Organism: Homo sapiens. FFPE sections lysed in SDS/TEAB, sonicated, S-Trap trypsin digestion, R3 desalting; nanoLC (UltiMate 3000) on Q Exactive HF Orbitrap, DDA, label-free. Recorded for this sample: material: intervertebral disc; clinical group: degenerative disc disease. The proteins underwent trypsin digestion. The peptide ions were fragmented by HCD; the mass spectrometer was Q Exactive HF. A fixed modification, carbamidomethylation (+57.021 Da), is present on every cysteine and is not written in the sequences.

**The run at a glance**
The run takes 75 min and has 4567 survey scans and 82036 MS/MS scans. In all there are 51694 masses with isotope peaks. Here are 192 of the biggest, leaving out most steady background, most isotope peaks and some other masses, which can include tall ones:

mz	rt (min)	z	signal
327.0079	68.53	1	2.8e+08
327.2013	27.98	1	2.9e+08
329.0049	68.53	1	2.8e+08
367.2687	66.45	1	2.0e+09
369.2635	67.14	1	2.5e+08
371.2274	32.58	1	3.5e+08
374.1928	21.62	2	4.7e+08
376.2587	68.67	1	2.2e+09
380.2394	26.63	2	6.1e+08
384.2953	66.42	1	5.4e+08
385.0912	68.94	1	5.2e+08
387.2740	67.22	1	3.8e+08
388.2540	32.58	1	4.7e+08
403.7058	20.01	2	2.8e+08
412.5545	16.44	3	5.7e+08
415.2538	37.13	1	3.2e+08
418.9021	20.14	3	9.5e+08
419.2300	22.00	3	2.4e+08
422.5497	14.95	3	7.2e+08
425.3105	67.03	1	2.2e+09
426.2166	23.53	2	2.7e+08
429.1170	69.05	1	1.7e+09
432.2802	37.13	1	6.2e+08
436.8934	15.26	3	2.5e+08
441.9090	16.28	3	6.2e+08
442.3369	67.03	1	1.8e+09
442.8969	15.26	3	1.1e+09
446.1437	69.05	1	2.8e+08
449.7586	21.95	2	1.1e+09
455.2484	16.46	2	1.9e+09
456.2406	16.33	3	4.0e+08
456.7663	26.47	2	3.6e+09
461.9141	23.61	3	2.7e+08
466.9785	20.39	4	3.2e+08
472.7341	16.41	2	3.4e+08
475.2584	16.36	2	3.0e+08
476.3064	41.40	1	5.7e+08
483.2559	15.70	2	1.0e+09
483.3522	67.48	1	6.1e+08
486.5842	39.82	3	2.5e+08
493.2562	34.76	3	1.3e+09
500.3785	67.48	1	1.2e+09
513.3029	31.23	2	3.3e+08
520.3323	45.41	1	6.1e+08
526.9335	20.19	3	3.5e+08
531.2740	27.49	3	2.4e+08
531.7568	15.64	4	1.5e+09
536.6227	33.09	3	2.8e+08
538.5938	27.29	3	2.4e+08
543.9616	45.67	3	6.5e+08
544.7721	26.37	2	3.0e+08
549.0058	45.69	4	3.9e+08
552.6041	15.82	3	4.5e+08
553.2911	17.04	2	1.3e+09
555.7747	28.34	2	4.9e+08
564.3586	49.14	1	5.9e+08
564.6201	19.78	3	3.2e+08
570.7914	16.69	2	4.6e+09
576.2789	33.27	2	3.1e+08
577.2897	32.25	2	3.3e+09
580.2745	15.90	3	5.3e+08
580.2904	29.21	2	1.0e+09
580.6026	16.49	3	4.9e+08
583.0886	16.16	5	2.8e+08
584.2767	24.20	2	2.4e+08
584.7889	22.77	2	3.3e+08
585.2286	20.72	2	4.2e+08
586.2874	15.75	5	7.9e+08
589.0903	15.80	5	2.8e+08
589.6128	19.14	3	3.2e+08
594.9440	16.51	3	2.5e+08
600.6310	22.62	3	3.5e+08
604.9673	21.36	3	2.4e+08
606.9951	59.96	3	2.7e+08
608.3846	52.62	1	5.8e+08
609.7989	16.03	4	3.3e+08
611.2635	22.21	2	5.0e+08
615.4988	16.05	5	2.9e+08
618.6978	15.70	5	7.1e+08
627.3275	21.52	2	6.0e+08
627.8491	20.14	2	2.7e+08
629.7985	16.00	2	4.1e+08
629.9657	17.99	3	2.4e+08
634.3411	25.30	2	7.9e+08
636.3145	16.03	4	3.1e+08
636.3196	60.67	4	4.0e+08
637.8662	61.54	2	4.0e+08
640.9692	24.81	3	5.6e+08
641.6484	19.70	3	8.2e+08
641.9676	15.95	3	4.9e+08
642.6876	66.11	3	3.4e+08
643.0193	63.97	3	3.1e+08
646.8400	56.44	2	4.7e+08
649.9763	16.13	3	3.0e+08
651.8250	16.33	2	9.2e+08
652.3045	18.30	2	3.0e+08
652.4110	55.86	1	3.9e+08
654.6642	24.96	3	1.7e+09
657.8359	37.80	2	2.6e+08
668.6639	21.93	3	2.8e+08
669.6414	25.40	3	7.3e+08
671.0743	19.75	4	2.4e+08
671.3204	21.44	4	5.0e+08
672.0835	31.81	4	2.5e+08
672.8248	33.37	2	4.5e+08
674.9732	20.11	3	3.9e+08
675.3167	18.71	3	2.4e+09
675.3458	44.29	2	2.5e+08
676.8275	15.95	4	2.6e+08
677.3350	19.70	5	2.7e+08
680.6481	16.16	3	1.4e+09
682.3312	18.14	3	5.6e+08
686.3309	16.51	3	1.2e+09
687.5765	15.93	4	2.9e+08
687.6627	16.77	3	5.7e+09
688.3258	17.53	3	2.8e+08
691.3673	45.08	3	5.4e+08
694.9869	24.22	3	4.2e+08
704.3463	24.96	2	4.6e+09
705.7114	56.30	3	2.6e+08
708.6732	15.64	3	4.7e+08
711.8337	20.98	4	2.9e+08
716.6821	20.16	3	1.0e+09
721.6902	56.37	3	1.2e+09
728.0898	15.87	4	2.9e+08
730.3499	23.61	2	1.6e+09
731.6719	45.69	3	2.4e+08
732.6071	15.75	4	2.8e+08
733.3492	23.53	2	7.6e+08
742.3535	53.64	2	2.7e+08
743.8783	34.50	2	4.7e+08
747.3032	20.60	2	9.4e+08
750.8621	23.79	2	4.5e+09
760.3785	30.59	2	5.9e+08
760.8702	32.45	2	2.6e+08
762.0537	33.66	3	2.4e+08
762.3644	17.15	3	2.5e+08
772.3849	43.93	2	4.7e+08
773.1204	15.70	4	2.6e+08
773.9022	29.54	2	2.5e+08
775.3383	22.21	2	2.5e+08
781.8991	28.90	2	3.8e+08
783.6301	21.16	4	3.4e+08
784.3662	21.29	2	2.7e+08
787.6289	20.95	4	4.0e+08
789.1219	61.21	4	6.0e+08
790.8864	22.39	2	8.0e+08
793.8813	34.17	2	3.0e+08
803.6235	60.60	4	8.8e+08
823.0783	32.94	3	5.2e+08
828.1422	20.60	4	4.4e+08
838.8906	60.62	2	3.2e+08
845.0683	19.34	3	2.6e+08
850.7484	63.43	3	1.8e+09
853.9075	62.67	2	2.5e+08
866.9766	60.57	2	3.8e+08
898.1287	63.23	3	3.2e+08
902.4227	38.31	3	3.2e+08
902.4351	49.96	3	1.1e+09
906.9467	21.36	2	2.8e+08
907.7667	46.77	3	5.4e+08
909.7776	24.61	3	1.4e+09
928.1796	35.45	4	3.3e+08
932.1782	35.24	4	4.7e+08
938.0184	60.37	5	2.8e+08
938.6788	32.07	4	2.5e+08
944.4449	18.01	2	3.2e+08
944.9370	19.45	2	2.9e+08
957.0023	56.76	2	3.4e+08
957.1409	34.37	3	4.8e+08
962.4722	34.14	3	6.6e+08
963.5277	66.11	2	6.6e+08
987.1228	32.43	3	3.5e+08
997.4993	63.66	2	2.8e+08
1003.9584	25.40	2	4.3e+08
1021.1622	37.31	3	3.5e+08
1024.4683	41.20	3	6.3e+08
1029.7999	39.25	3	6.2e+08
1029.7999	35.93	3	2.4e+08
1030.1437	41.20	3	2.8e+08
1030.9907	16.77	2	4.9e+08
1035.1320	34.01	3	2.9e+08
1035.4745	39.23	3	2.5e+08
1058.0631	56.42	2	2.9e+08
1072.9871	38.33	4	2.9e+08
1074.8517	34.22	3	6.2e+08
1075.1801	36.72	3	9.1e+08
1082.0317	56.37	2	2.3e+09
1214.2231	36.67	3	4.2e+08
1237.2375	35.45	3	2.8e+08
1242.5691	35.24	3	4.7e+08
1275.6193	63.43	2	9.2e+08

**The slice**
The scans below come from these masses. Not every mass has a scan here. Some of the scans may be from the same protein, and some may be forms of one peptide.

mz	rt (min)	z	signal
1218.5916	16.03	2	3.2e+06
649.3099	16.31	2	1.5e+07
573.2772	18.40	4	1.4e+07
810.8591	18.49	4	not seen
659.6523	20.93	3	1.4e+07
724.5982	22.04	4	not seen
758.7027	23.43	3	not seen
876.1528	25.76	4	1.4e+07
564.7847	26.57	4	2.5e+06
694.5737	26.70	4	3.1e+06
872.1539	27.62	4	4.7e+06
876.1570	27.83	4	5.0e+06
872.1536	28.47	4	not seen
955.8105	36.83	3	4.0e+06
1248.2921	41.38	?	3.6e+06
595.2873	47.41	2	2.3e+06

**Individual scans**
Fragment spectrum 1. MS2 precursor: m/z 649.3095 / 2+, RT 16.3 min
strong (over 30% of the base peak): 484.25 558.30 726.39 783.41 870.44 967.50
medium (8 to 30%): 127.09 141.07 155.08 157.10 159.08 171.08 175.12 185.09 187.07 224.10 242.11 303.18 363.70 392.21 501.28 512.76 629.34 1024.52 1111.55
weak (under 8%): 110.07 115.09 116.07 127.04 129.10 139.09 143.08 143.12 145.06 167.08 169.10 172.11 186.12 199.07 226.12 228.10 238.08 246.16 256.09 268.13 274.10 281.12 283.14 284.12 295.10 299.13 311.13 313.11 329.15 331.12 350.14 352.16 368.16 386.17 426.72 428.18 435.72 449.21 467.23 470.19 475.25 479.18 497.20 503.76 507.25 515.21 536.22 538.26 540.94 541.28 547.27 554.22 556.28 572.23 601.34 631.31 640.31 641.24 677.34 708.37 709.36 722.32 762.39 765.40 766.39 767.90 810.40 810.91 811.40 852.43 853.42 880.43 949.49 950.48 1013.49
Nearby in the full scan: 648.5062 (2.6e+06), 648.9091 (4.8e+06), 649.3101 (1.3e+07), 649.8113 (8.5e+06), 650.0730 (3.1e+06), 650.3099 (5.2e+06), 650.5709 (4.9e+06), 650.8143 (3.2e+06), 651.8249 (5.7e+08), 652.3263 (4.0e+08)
Sequence: GESGPSGPAGPTGAR
Estimated probability: 0.99
Protein: Collagen alpha-1(I) chain (COL1A1, P02452)
Fragment assignments: y1 +R at 175.12; y2 +A at 246.16; y3 +G at 303.18; y5 +PT at 501.28; y6 +G at 558.30; y7 +A at 629.34; y8 +P at 726.39; y8^2+ at 363.70; y9 +G at 783.41; y9^2+ at 392.21; y10 +S at 870.44; y10^2+ at 435.72; y11 +P at 967.50; y11^2+ at 484.25; y12 +G at 1024.52; y12^2+ at 512.76; y13 +S at 1111.55; y13^2+ at 556.28; b2 +GE at 187.07; b3 +S at 274.10; b4 +G at 331.12; b5 +P at 428.18; b6 +S at 515.21; b7 +G at 572.23; y6-NH3 at 541.28; y8-NH3 at 709.36; y9-H2O at 765.40; y9-NH3 at 766.39; y10-H2O at 852.43; y10-NH3 at 853.42; y10-H2O^2+ at 426.72; y11-H2O at 949.49; y11-H2O^2+ at 475.25; y12-H2O^2+ at 503.76; y13-H2O^2+ at 547.27; b3-H2O at 256.09; b4-H2O at 313.11; b6-H2O at 497.20; b7-H2O at 554.22; a2 at 159.08; p-H2O^2+ at 640.31; internal GP-CO at 127.09; internal SG at 145.06; internal GP at 155.08; internal PS-CO at 157.10; internal PS-H2O at 167.08; internal PA at 169.10; internal PS at 185.09; internal SGP-H2O at 224.10; internal GPA at 226.12; internal SGP at 242.11; internal GPAG at 283.14; internal GPSG at 299.13; internal SGPS at 329.15

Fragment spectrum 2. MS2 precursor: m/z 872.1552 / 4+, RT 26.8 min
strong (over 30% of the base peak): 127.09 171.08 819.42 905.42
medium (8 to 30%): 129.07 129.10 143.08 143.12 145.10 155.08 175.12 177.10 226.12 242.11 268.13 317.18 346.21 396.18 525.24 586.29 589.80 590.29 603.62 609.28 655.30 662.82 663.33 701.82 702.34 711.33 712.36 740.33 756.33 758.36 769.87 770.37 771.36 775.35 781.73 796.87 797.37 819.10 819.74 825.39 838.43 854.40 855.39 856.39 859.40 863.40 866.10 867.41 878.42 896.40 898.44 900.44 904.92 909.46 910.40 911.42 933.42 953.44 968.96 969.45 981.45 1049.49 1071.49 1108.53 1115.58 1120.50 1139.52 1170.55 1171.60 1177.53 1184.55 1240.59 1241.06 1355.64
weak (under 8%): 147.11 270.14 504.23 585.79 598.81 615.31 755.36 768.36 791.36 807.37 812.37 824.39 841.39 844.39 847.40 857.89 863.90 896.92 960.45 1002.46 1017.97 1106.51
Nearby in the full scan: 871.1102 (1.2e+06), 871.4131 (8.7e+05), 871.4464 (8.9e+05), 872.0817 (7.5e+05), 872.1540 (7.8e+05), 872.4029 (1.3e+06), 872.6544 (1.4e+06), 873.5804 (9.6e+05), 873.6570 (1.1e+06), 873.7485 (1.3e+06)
Sequence: GAPGDRGEP(ox)GPP(ox)GPAGFAGPP(ox)GADGQP(ox)GAKGEPGDAGAK
Estimated probability: 0.35
Protein: Collagen alpha-1(I) chain (COL1A1, P02452), if the peptide is right
Fragment assignments: y1 +K at 147.11; y4 +AGA at 346.21; y7 +PGD at 615.31; y13 at 1170.55; y13^2+ at 585.79; y15 +GQ at 1355.64; y17^2+ +AD at 771.36; y19^2+ +P(ox)G at 856.39; y20^2+ +P at 904.92; y20^3+ at 603.62; y21^2+ +G at 933.42; y22^2+ +A at 968.96; y25^2+ +AGF at 1106.51; y26^3+ +P at 770.37; y29^3+ +PP(ox)G at 859.40; y30^3+ +G at 878.42; b2 +GA at 129.07; b3 +P at 226.12; b8 at 740.33; b10 +P(ox)G at 910.40; b11^2+ +P at 504.23; b12 +P(ox) at 1120.50; b13 +G at 1177.53; b16^2+ +PAG at 701.82; b17^2+ +F at 775.35; y1-H2O at 129.10; y18-NH3^2+ at 791.36; y20-NH3^2+ at 896.40; y22-NH3^2+ at 960.45; internal P(ox)GA at 242.11; internal P(ox)GP at 268.13; internal P(ox)GPAG at 396.18; y20^2+ isotope at 905.42; y22^2+ isotope at 969.45

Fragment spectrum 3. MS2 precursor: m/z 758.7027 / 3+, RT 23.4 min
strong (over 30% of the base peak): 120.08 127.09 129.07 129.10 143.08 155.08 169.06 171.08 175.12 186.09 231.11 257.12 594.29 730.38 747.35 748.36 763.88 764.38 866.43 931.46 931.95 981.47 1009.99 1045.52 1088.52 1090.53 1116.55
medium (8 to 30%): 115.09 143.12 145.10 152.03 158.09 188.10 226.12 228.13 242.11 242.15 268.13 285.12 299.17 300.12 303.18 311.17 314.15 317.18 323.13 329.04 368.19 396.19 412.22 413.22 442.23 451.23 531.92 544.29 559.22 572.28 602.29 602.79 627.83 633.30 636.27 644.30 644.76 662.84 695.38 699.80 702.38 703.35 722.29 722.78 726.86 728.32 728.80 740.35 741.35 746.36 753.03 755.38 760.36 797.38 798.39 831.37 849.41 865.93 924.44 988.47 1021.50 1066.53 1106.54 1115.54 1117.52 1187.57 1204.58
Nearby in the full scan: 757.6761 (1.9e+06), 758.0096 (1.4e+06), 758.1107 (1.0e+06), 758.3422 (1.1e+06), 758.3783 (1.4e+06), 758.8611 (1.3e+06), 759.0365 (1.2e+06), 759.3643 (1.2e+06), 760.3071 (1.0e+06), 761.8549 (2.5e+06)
Sequence: GQAGVMGFP(ox)GP(ox)KGAAGEP(ox)GKAGER
Estimated probability: 0.40
Protein: Collagen alpha-1(I) chain (COL1A1, P02452), if the peptide is right
Fragment assignments: y1 +R at 175.12; y7 at 730.38; y12 at 1115.54; y16^2+ at 763.88; y18^2+ +GF at 865.93; y19^2+ +M at 931.46; b2 +GQ at 186.09; b3 +A at 257.12; b4 +G at 314.15; b5 +V at 413.22; b14^2+ at 644.30; y16-NH3^2+ at 755.38; b2-NH3 at 169.06; b5-NH3 at 396.19; a2 at 158.09; p-NH3^3+ at 753.03; internal AGV at 228.13; internal GP(ox)K at 299.17; internal GEP(ox) at 300.12; internal P(ox)GP(ox)K at 412.22; imm F at 120.08

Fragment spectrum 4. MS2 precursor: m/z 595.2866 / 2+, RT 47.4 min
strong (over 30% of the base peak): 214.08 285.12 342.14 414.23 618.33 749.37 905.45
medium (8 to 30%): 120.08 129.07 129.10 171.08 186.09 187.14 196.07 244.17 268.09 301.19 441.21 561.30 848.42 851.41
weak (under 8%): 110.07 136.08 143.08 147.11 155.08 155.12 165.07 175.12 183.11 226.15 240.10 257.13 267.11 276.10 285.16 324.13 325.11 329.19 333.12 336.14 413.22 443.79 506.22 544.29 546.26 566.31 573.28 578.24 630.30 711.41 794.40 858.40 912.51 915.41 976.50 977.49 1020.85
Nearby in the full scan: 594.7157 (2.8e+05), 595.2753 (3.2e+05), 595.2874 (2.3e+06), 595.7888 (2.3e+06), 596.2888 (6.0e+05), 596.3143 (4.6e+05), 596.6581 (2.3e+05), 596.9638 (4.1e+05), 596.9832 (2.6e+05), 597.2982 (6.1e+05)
Sequence: (fo)-GQAGVMGFP(ox)GPK
Estimated probability: 0.90
Protein: Collagen alpha-1(I) chain (COL1A1, P02452)
Fragment assignments: y1 +K at 147.11; y2 +P at 244.17; y3 +G at 301.19; y4 +P(ox) at 414.23; y5 +F at 561.30; y6 +G at 618.33; y7 +M at 749.37; y9 +GV at 905.45; y10 +A at 976.50; b2 +(fo)-GQ at 214.08; b3 +A at 285.12; b4 +G at 342.14; b5 +V at 441.21; y1-H2O at 129.10; y2-H2O at 226.15; b2-H2O at 196.07; b3-H2O at 267.11; b3-NH3 at 268.09; b4-H2O at 324.13; b4-NH3 at 325.11; a2 at 186.09; a3 at 257.13; a5 at 413.22; internal AG at 129.07; internal P(ox)G-CO at 143.08; internal GP at 155.08; internal P(ox)G at 171.08; internal MGF at 336.14; imm F at 120.08

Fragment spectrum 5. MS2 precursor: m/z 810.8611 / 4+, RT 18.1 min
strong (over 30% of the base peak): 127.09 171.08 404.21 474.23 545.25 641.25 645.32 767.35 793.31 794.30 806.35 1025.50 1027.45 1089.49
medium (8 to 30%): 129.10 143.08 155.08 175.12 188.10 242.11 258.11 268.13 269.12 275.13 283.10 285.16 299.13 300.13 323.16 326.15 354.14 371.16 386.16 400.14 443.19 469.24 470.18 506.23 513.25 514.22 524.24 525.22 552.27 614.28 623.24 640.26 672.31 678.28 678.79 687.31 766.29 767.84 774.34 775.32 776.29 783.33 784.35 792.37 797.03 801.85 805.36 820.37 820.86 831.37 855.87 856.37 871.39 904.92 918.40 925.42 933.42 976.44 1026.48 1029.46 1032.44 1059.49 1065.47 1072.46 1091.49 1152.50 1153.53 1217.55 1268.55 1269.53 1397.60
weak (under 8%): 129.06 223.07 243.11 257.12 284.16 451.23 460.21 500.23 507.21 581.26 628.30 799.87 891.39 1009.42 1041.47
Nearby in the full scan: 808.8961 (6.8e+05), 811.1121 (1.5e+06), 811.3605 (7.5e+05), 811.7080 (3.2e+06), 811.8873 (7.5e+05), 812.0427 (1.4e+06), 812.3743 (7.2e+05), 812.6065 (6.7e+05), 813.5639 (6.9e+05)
Sequence: GANGAP(ox)GNDGAKGDAGAP(ox)GAP(ox)GSQGAP(ox)GLQGM(ox)P(ox)GER
Estimated probability: 0.30
Protein: Collagen alpha-1(I) chain (COL1A1, P02452), if the peptide is right
Fragment assignments: y1 +R at 175.12; y4 +P(ox)GE at 474.23; y6 +GM(ox) at 678.28; y8^2+ +LQ at 460.21; y9 +G at 976.44; y10 +P(ox) at 1089.49; y10^2+ at 545.25; y12 +GA at 1217.55; y16^2+ at 801.85; y26^3+ at 805.36; b2 +GA at 129.06; b3 +N at 243.11; b4 +G at 300.13; b5 +A at 371.16; b15 at 1269.53; b17 +GA at 1397.60; y6-CH4SO at 614.28; y10-NH3 at 1072.46; y10-CH4SO^2+ at 513.25; b4-NH3 at 283.10; b5-NH3 at 354.14; b12-NH3 at 1009.42; b13-H2O at 1065.47; b19-H2O^2+ at 775.32; b25-NH3^2+ at 1032.44; b28-H2O^2+ at 1152.50; internal QGA at 257.12; internal P(ox)GS at 258.11; internal P(ox)GL at 284.16; internal GAP(ox)G at 299.13; internal P(ox)GSQ at 386.16; internal P(ox)GND at 400.14; internal P(ox)GSQG at 443.19; internal P(ox)GLQG at 469.24; internal P(ox)GSQGA at 514.22

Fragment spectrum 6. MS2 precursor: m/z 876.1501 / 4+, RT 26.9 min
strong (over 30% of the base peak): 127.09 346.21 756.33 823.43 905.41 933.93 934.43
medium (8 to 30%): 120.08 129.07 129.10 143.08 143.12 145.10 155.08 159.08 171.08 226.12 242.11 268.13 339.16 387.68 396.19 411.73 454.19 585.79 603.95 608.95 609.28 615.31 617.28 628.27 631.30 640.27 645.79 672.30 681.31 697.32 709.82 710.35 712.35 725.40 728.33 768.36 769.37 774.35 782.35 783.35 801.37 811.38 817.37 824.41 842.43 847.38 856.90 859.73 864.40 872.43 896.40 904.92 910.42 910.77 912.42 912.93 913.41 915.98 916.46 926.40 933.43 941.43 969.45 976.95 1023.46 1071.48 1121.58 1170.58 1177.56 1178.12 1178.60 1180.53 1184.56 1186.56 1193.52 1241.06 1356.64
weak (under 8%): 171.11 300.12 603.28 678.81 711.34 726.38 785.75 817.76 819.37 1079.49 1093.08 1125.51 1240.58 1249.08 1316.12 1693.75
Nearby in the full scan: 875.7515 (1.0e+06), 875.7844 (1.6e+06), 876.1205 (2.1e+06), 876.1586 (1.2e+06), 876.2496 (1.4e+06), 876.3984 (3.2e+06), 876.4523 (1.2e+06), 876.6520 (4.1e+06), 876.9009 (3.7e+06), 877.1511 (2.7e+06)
Sequence: GAP(ox)GDRGEP(ox)GPP(ox)GPAGFAGPP(ox)GADGQP(ox)GAKGEPGDAGAK
Estimated probability: 0.25
Could also be: GAP(ox)GDRGEP(ox)GPP(ox)GPAGFAGPP(ox)GADGQPGAKGEP(ox)GDAGAK [0.10]
These differ only in where the modification sits.
Protein: Collagen alpha-1(I) chain (COL1A1, P02452), if the peptide is right
Fragment assignments (best match): y4 at 346.21; y7 +PGD at 615.31; y9 +GE at 801.37; y13 at 1170.58; y13^2+ at 585.79; y20^2+ at 904.92; y21^2+ +G at 933.43; b2 +GA at 129.07; b3 +P(ox) at 242.11; b8 at 756.33; b10 +P(ox)G at 926.40; b11 +P at 1023.46; b13 +P(ox)G at 1193.52; b14^2+ +P at 645.79; b15^2+ +A at 681.31; b16^2+ +G at 709.82; b17^2+ +F at 783.35; b19 +AG at 1693.75; b19^2+ at 847.38; y1-H2O at 129.10; y20-NH3^2+ at 896.40; b15-H2O^2+ at 672.30; b17-H2O^2+ at 774.35; a8 at 728.33; internal GPA at 226.12; internal P(ox)GP at 268.13; internal GEP(ox) at 300.12; internal P(ox)GPA at 339.16; internal P(ox)GPAG at 396.19; internal PP(ox)GAD at 454.19; internal P(ox)GDRGE at 628.27; imm F at 120.08

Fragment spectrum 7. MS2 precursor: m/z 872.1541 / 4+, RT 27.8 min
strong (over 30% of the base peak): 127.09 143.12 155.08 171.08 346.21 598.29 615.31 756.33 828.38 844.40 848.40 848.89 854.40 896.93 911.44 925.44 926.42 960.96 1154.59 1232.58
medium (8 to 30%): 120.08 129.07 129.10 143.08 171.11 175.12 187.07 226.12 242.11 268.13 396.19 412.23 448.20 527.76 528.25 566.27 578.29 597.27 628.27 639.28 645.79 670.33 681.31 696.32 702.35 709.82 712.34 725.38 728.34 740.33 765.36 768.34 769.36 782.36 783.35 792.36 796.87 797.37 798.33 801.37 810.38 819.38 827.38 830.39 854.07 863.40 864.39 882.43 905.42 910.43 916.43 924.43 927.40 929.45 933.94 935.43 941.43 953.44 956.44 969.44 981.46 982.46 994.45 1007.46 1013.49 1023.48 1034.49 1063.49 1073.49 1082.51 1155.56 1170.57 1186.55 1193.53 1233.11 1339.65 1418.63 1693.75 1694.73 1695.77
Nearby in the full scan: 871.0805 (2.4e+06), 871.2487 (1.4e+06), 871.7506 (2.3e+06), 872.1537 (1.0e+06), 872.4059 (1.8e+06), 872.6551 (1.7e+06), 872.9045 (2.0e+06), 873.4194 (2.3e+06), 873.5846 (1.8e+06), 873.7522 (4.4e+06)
Sequence: GAP(ox)GDRGEP(ox)GPP(ox)GPAGFAGPP(ox)GADGQPGAKGEPGDAGAK
Estimated probability: 0.30
Protein: Collagen alpha-1(I) chain (COL1A1, P02452), if the peptide is right
Fragment assignments: y4 at 346.21; y7 +PGD at 615.31; y9 +GE at 801.37; y10 +K at 929.45; y13 +PGA at 1154.59; y15 +GQ at 1339.65; y15^2+ at 670.33; y18^3+ +GAD at 528.25; y19 +P(ox) at 1695.77; y19^2+ at 848.40; y20^2+ +P at 896.93; y20^3+ at 598.29; y21^2+ +G at 925.44; y22^2+ +A at 960.96; y23^2+ +F at 1034.49; y29^3+ at 854.07; b2 +GA at 129.07; b3 +P(ox) at 242.11; b8 at 756.33; b13 at 1193.53; b13^2+ at 597.27; b14^2+ +P at 645.79; b15^2+ +A at 681.31; b16 +G at 1418.63; b16^2+ at 709.82; b17^2+ +F at 783.35; b19 +AG at 1693.75; y1-H2O at 129.10; y10-H2O at 911.44; y21-H2O^2+ at 916.43; b23-H2O^2+ at 1007.46; a8 at 728.34; internal GPA at 226.12; internal P(ox)GP at 268.13; internal P(ox)GPAG at 396.19; imm F at 120.08

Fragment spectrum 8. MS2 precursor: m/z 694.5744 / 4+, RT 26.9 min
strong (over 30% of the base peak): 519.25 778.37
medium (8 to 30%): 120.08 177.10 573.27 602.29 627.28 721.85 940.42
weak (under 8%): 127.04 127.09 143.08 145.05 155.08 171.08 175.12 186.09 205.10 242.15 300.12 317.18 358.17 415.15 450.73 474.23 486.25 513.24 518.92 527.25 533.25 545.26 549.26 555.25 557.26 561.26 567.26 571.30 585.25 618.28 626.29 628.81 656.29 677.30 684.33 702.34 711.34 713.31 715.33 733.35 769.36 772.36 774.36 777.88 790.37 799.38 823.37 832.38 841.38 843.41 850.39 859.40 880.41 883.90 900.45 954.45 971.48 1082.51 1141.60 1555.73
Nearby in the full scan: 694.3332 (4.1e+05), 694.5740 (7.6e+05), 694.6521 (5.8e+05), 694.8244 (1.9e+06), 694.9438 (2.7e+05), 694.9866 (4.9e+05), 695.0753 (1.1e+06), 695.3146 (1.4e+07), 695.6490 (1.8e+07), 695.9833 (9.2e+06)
Sequence: unknown

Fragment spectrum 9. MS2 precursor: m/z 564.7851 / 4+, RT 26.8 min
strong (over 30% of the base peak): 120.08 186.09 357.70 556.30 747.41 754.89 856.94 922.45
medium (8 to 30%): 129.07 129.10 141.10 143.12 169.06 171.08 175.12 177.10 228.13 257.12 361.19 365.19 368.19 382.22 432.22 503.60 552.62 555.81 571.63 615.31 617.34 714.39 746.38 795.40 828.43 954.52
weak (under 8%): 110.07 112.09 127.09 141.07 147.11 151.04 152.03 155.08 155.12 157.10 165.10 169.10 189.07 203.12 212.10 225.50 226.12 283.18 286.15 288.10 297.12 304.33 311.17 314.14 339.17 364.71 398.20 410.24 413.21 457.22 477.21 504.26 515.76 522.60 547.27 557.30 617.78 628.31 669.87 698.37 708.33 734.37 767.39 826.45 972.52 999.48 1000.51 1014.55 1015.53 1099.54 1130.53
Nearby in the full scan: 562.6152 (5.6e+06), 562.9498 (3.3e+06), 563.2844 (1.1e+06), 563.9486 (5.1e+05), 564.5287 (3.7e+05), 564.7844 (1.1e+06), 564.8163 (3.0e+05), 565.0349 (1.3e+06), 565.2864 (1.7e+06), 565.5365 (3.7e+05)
Sequence: GQAGVMGFP(ox)GPKGAAGE(me)PGKAGER
Estimated probability: 0.90
Protein: Collagen alpha-1(I) chain (COL1A1, P02452)
Fragment assignments: y1 +R at 175.12; y3 +GE at 361.19; y4 +A at 432.22; y6 +GK at 617.34; y7 +P at 714.39; y7^2+ at 357.70; y12^2+ at 557.30; y14^2+ +PK at 669.87; y15^2+ +G at 698.37; y16^2+ +P(ox) at 754.89; y16^3+ at 503.60; y17^2+ +F at 828.43; y17^3+ at 552.62; y18^2+ +G at 856.94; y18^3+ at 571.63; y19^2+ +M at 922.45; y19^3+ at 615.31; y21^2+ +GV at 1000.51; b2 +GQ at 186.09; b3 +A at 257.12; b4 +G at 314.14; b5 +V at 413.21; y2-H2O at 286.15; y16-NH3^2+ at 746.38; b2-NH3 at 169.06; b4-NH3 at 297.12; internal GP-CO at 127.09; internal AG at 129.07; internal GV-CO at 129.10; internal GP at 155.08; internal GV at 157.10; internal P(ox)G at 171.08; internal MG at 189.07; internal AGV at 228.13; internal GPK at 283.18; imm R-NH3 at 112.09; imm F at 120.08

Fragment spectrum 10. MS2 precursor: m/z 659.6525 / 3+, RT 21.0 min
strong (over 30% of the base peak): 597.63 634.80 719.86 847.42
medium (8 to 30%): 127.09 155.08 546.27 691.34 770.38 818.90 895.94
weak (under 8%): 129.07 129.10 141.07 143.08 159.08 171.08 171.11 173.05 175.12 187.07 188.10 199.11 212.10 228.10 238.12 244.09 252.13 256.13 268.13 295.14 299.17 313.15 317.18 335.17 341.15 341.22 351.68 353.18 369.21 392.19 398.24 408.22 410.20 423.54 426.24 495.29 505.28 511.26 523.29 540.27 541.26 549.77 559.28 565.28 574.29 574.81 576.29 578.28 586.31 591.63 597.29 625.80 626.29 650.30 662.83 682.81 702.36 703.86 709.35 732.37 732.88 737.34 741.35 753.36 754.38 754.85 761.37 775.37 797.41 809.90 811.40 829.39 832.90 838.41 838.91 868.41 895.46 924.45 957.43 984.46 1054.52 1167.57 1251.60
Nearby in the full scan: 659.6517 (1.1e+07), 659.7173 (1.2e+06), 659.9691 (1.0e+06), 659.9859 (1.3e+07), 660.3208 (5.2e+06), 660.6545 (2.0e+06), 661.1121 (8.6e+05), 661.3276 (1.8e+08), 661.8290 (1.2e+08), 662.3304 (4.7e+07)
Sequence: GEPGPTGLP(ox)GPP(ox)GERGGP(ox)GSR
Estimated probability: 0.70
Protein: Collagen alpha-1(I) chain (COL1A1, P02452), if the peptide is right
Fragment assignments: y1 +R at 175.12; y7 at 702.36; y7^2+ at 351.68; y11^2+ at 549.77; y12^2+ +G at 578.28; y13^2+ +P(ox) at 634.80; y14^2+ +L at 691.34; y15^2+ +G at 719.86; y16^2+ +T at 770.38; y17^2+ +P at 818.90; y18^2+ +G at 847.42; y18^3+ at 565.28; y19^2+ +P at 895.94; y19^3+ at 597.63; b2 +GE at 187.07; b4 +PG at 341.15; b8 at 709.35; y11-NH3^2+ at 541.26; y13-H2O^2+ at 625.80; y13-NH3^2+ at 626.29; y16-H2O^2+ at 761.37; y17-H2O^2+ at 809.90; y18-H2O^2+ at 838.41; a2 at 159.08; a3 at 256.13; a4 at 313.15; internal PG-CO at 127.09; internal P(ox)G-CO at 143.08; internal PG at 155.08; internal P(ox)G at 171.08; internal GL at 171.11; internal PT at 199.11; internal GGP(ox) at 228.10; internal PGP at 252.13; internal P(ox)GP at 268.13; internal PGPT at 353.18; internal PTGL at 369.21; internal PGPTG at 410.20; internal PGPTGL at 523.29; y18-H2O^2+ isotope at 838.91

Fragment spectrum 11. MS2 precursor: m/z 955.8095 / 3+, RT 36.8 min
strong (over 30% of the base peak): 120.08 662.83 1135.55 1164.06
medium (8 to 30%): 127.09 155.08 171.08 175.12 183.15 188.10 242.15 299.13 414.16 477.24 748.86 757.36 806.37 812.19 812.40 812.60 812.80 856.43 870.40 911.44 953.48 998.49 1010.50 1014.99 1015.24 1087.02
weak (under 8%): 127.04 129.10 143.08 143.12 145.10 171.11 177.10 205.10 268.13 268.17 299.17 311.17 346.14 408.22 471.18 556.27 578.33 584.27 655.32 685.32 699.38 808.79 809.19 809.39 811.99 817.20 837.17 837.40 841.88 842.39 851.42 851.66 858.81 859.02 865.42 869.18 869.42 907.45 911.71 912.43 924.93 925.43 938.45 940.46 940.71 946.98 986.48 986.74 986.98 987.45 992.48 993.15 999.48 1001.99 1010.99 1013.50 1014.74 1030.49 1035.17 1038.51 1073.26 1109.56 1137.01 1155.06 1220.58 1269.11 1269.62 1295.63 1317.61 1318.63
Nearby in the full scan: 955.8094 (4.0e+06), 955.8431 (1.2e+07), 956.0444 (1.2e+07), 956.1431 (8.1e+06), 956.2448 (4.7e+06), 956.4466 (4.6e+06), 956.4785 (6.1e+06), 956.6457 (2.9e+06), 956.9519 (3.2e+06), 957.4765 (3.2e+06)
Sequence: no reliable match

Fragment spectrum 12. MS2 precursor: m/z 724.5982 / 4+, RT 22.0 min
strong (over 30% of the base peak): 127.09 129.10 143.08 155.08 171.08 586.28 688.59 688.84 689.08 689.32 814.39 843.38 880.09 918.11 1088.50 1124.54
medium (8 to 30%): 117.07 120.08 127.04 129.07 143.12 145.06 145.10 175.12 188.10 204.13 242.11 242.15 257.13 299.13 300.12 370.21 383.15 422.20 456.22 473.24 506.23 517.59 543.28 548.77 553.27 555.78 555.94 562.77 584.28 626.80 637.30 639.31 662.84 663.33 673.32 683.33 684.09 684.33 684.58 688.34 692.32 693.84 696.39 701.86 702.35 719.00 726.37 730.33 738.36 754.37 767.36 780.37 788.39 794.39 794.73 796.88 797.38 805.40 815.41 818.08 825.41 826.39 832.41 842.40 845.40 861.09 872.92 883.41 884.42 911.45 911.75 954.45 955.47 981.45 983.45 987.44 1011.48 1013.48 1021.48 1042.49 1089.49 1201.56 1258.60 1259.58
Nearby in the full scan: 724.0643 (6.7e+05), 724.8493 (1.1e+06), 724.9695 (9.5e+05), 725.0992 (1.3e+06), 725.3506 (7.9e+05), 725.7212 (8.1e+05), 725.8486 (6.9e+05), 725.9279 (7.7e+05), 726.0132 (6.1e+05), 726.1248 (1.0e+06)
Sequence: no peptide assigned

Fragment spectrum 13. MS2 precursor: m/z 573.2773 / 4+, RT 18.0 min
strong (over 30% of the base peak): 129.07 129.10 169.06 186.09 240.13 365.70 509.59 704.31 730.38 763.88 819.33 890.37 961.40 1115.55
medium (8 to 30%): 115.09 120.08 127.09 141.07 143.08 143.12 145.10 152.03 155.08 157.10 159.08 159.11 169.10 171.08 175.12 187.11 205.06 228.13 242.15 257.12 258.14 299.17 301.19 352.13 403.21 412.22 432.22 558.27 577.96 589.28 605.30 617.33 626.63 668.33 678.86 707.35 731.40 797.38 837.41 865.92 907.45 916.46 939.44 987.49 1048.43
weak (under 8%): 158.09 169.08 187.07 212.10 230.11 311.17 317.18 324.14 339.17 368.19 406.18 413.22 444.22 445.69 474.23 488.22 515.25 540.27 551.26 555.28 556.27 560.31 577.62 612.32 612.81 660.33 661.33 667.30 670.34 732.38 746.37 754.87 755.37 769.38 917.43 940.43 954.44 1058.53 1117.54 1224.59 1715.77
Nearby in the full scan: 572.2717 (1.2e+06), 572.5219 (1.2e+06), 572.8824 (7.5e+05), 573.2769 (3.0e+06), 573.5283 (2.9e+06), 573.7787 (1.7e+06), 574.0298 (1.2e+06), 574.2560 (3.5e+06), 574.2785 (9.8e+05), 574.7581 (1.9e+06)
Relative to scan 9, this peptide measures about 33.97 Da heavier. Recurring here: scan 9's b2, b3, b5, y1, y4 and y6. Shifted by that mass, divided by the ion's charge: that scan's y19^2+ to 939.44, y19^3+ to 626.63.
Sequence: GQAGVM(ox)GFP(ox)GP(ox)KGAAGEP(ox)GKAGER
Estimated probability: 0.75
Protein: Collagen alpha-1(I) chain (COL1A1, P02452), if the peptide is right
Fragment assignments: y1 +R at 175.12; y4 +AGE at 432.22; y5 +K at 560.31; y6 +G at 617.33; y7 +P(ox) at 730.38; y7^2+ at 365.70; y9 +GE at 916.46; y10 +A at 987.49; y11 +A at 1058.53; y12 +G at 1115.55; y12^2+ at 558.27; y14^2+ +P(ox)K at 678.86; y15^2+ +G at 707.35; y16^2+ +P(ox) at 763.88; y16^3+ at 509.59; y17^2+ +F at 837.41; y18^2+ +G at 865.92; y18^3+ at 577.62; y19^2+ +M(ox) at 939.44; y19^3+ at 626.63; b2 +GQ at 186.09; b3 +A at 257.12; b5 +GV at 413.22; y14-NH3^2+ at 670.34; y16-H2O^2+ at 754.87; y16-NH3^2+ at 755.37; y19-CH4SO^2+ at 907.45; b2-NH3 at 169.06; a2 at 158.09; internal AA-CO at 115.09; internal AG at 129.07; internal GV-CO at 129.10; internal AA at 143.08; internal GV at 157.10; internal GE-CO at 159.08; internal P(ox)G at 171.08; internal GE at 187.07; internal M(ox)G at 205.06; internal AGV at 228.13; internal P(ox)K at 242.15; internal GP(ox)K at 299.17; internal M(ox)GF at 352.13; internal P(ox)GP(ox)K at 412.22; internal P(ox)GKAGE at 556.27; imm F at 120.08; y18^3+ isotope at 577.96

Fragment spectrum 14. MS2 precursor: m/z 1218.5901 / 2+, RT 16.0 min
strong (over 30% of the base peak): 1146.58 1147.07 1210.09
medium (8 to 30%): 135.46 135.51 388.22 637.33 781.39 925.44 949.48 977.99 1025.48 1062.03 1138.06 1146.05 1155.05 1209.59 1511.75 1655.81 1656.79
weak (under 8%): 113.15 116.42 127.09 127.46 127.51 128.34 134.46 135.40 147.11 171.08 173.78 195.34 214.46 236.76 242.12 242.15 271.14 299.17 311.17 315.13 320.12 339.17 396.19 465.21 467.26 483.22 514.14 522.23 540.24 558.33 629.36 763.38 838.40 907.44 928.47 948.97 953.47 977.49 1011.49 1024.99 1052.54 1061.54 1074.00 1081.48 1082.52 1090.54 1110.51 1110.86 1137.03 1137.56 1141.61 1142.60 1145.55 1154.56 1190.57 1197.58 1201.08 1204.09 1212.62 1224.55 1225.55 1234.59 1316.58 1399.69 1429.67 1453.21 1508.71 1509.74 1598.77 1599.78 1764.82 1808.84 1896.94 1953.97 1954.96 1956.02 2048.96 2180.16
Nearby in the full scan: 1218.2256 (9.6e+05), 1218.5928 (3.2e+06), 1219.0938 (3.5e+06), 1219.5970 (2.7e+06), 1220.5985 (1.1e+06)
Sequence: GSP(ox)GPAGP(ox)KGSP(ox)GEAGRP(ox)GEAGLP(ox)GAK
Estimated probability: 0.75
Protein: Collagen alpha-1(I) chain (COL1A1, P02452), if the peptide is right
Fragment assignments: y1 +K at 147.11; y4 +P(ox)GA at 388.22; y6 +GL at 558.33; y7 +A at 629.36; y10 +P(ox)GE at 928.47; y12 +GR at 1141.61; y13 +A at 1212.62; y16 +P(ox)GE at 1511.75; y17 +S at 1598.77; y18 +G at 1655.81; y20 +P(ox)K at 1896.94; y20^2+ at 948.97; y21 +G at 1953.97; y21^2+ at 977.49; y23^2+ +PA at 1061.54; y25^2+ +P(ox)G at 1146.58; b4 at 315.13; b6 +PA at 483.22; b7 +G at 540.24; b9 +P(ox)K at 781.39; b10 +G at 838.40; b11 +S at 925.44; b14 +P(ox)GE at 1224.55; b17 +AGR at 1508.71; b23 at 2048.96; b23^2+ at 1024.99; b26^2+ +P(ox)GA at 1145.55; y23-H2O^2+ at 1052.54; y25-H2O^2+ at 1137.56; y25-NH3^2+ at 1138.06; b6-H2O at 465.21; b7-H2O at 522.23; b9-H2O at 763.38; b11-H2O at 907.44; b26-NH3^2+ at 1137.03; p-H2O^2+ at 1209.59; p-NH3^2+ at 1210.09; internal P(ox)G at 171.08; internal AGP(ox) at 242.12; internal P(ox)K at 242.15; internal GP(ox)K at 299.17; internal P(ox)GPA at 339.17; internal P(ox)GPAG at 396.19; internal PAGP(ox)K at 467.26; y20^2+ isotope at 949.48; y21^2+ isotope at 977.99; b23^2+ isotope at 1025.48; y12 isotope at 1142.60; y25^2+ isotope at 1147.07; b14 isotope at 1225.55; y17 isotope at 1599.78; y21 isotope at 1954.96

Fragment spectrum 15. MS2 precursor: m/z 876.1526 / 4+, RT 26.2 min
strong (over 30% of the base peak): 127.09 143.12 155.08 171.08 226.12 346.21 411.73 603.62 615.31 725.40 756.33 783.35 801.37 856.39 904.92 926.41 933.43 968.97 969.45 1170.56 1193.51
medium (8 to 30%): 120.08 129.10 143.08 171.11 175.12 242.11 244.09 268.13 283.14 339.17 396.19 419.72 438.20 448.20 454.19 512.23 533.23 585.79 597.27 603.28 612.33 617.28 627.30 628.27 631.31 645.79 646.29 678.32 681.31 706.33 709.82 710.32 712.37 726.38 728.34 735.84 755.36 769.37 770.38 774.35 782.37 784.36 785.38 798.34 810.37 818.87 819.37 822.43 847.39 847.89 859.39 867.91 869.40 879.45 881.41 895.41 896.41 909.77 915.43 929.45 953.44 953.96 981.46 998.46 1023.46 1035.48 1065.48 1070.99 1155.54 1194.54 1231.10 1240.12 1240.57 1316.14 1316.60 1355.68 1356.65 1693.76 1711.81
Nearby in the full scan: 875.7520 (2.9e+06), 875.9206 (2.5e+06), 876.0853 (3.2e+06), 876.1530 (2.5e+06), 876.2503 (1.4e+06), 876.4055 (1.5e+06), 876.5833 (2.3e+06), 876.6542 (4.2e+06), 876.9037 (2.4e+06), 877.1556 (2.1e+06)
Sequence: GAP(ox)GDRGEP(ox)GPP(ox)GPAGFAGPP(ox)GADGQP(ox)GAKGEPGDAGAK
Estimated probability: 0.30
Protein: Collagen alpha-1(I) chain (COL1A1, P02452), if the peptide is right
Fragment assignments: y4 at 346.21; y7 +PGD at 615.31; y9 +GE at 801.37; y13 at 1170.56; y13^2+ at 585.79; y15 +GQ at 1355.68; y15^2+ at 678.32; y16^2+ +D at 735.84; y19 +P(ox)GA at 1711.81; y19^2+ at 856.39; y20^2+ +P at 904.92; y20^3+ at 603.62; y21^2+ +G at 933.43; y22^2+ +A at 968.97; y22^3+ at 646.29; y24^2+ +GF at 1070.99; y26^3+ +PA at 770.38; y29^3+ +PP(ox)G at 859.39; b3 +GAP(ox) at 242.11; b8 at 756.33; b10 +P(ox)G at 926.41; b11 +P at 1023.46; b11^2+ at 512.23; b13 +P(ox)G at 1193.51; b13^2+ at 597.27; b14^2+ +P at 645.79; b15^2+ +A at 681.31; b16^2+ +G at 709.82; b17^2+ +F at 783.35; b18^2+ +A at 818.87; b19 +G at 1693.76; b19^2+ at 847.39; y1-H2O at 129.10; y19-NH3^2+ at 847.89; y20-NH3^2+ at 896.41; b17-H2O^2+ at 774.35; b18-NH3^2+ at 810.37; b24-NH3^2+ at 1065.48; internal GP-CO at 127.09; internal P(ox)G-CO at 143.08; internal GP at 155.08; internal P(ox)G at 171.08; internal GPA at 226.12; internal GAD at 244.09; internal P(ox)GP at 268.13; internal GPAG at 283.14; internal P(ox)GPA at 339.17; internal P(ox)GPAG at 396.19; internal P(ox)GPP(ox)G at 438.20; internal PP(ox)GAD at 454.19; internal P(ox)GDRGE at 628.27; imm F at 120.08; b16^2+ isotope at 710.32; b18^2+ isotope at 819.37

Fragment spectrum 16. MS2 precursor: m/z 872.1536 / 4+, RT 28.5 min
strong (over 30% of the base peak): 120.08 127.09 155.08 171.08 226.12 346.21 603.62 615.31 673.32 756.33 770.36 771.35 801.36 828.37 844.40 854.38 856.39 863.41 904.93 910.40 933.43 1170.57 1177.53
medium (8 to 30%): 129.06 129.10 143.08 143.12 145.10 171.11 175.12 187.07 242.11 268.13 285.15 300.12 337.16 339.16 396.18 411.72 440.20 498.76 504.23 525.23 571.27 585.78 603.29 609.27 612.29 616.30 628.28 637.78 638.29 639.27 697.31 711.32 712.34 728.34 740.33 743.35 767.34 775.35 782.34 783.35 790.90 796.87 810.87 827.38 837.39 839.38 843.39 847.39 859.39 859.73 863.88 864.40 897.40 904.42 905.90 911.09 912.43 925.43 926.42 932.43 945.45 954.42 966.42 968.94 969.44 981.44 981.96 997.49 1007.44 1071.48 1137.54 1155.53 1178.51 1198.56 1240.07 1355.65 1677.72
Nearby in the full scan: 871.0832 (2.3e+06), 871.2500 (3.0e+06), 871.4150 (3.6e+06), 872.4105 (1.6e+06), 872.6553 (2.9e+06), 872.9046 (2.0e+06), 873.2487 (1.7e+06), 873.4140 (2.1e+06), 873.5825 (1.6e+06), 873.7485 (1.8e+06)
Sequence: GAP(ox)GDRGEPGPP(ox)GPAGFAGPP(ox)GADGQP(ox)GAKGEPGDAGAK
Estimated probability: 0.30
Could also be: GAPGDRGEP(ox)GPP(ox)GPAGFAGPP(ox)GADGQP(ox)GAKGEPGDAGAK [0.05]
These differ only in where the modification sits.
Protein: Collagen alpha-1(I) chain (COL1A1, P02452), if the peptide is right
Fragment assignments (best match): y4 at 346.21; y7 +PGD at 615.31; y9 +GE at 801.36; y13 at 1170.57; y13^2+ at 585.78; y15 +GQ at 1355.65; y17^2+ +AD at 771.35; y19^2+ +P(ox)G at 856.39; y19^3+ at 571.27; y20^2+ +P at 904.93; y20^3+ at 603.62; y21^2+ +G at 933.43; y22^2+ +A at 968.94; y26^3+ at 770.36; y28^2+ +P(ox)G at 1240.07; b2 +GA at 129.06; b3 +P(ox) at 242.11; b8 at 756.33; b10 +PG at 910.40; b11 +P at 1007.44; b11^2+ at 504.23; b13 +P(ox)G at 1177.53; b14^2+ +P at 637.78; b15^2+ +A at 673.32; b17^2+ +GF at 775.35; b18^2+ +A at 810.87; b19^2+ +G at 839.38; y1-H2O at 129.10; y9-H2O at 783.35; y10-NH3 at 912.43; y19-H2O^2+ at 847.39; b7-H2O at 609.27; internal GPA at 226.12; internal GPP(ox) at 268.13; internal P(ox)GPA at 339.16; internal P(ox)GPAG at 396.18; imm F at 120.08; b14^2+ isotope at 638.29; y22^2+ isotope at 969.44

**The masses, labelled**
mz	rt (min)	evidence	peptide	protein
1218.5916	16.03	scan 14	GSP(ox)GPAGP(ox)KGSP(ox)GEAGRP(ox)GEAGLP(ox)GAK (uncertain)	COL1A1, if the peptide is right
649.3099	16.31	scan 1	GESGPSGPAGPTGAR	COL1A1
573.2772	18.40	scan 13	GQAGVM(ox)GFP(ox)GP(ox)KGAAGEP(ox)GKAGER (uncertain)	COL1A1, if the peptide is right
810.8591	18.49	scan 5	GANGAP(ox)GNDGAKGDAGAP(ox)GAP(ox)GSQGAP(ox)GLQGM(ox)P(ox)GER (only a guess)	COL1A1, if the peptide is right
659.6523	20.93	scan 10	GEPGPTGLP(ox)GPP(ox)GERGGP(ox)GSR (uncertain)	COL1A1, if the peptide is right
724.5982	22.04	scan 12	unassigned	-
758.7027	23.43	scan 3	GQAGVMGFP(ox)GP(ox)KGAAGEP(ox)GKAGER (only a guess)	COL1A1, if the peptide is right
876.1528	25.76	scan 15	GAP(ox)GDRGEP(ox)GPP(ox)GPAGFAGPP(ox)GADGQP(ox)GAKGEPGDAGAK (only a guess)	COL1A1, if the peptide is right
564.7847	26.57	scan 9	GQAGVMGFP(ox)GPKGAAGE(me)PGKAGER	COL1A1
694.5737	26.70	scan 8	unassigned	-
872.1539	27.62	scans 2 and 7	GAPGDRGEP(ox)GPP(ox)GPAGFAGPP(ox)GADGQP(ox)GAKGEPGDAGAK (only a guess)	COL1A1, if the peptide is right
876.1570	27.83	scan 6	GAP(ox)GDRGEP(ox)GPP(ox)GPAGFAGPP(ox)GADGQP(ox)GAKGEPGDAGAK (only a guess)	COL1A1, if the peptide is right
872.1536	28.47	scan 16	GAP(ox)GDRGEPGPP(ox)GPAGFAGPP(ox)GADGQP(ox)GAKGEPGDAGAK (only a guess)	COL1A1, if the peptide is right
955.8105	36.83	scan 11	unassigned	-
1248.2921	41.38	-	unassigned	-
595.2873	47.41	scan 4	(fo)-GQAGVMGFP(ox)GPK	COL1A1

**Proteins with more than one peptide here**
- Scans 1, 4 and 9: 3 peptides of Collagen alpha-1(I) chain (COL1A1, P02452). These scans cover residues 575-598 and 782-796 of its 1464 residues. Scans 2, 3, 5, 6, 7, 10, 13, 14, 15 and 16 may belong here too.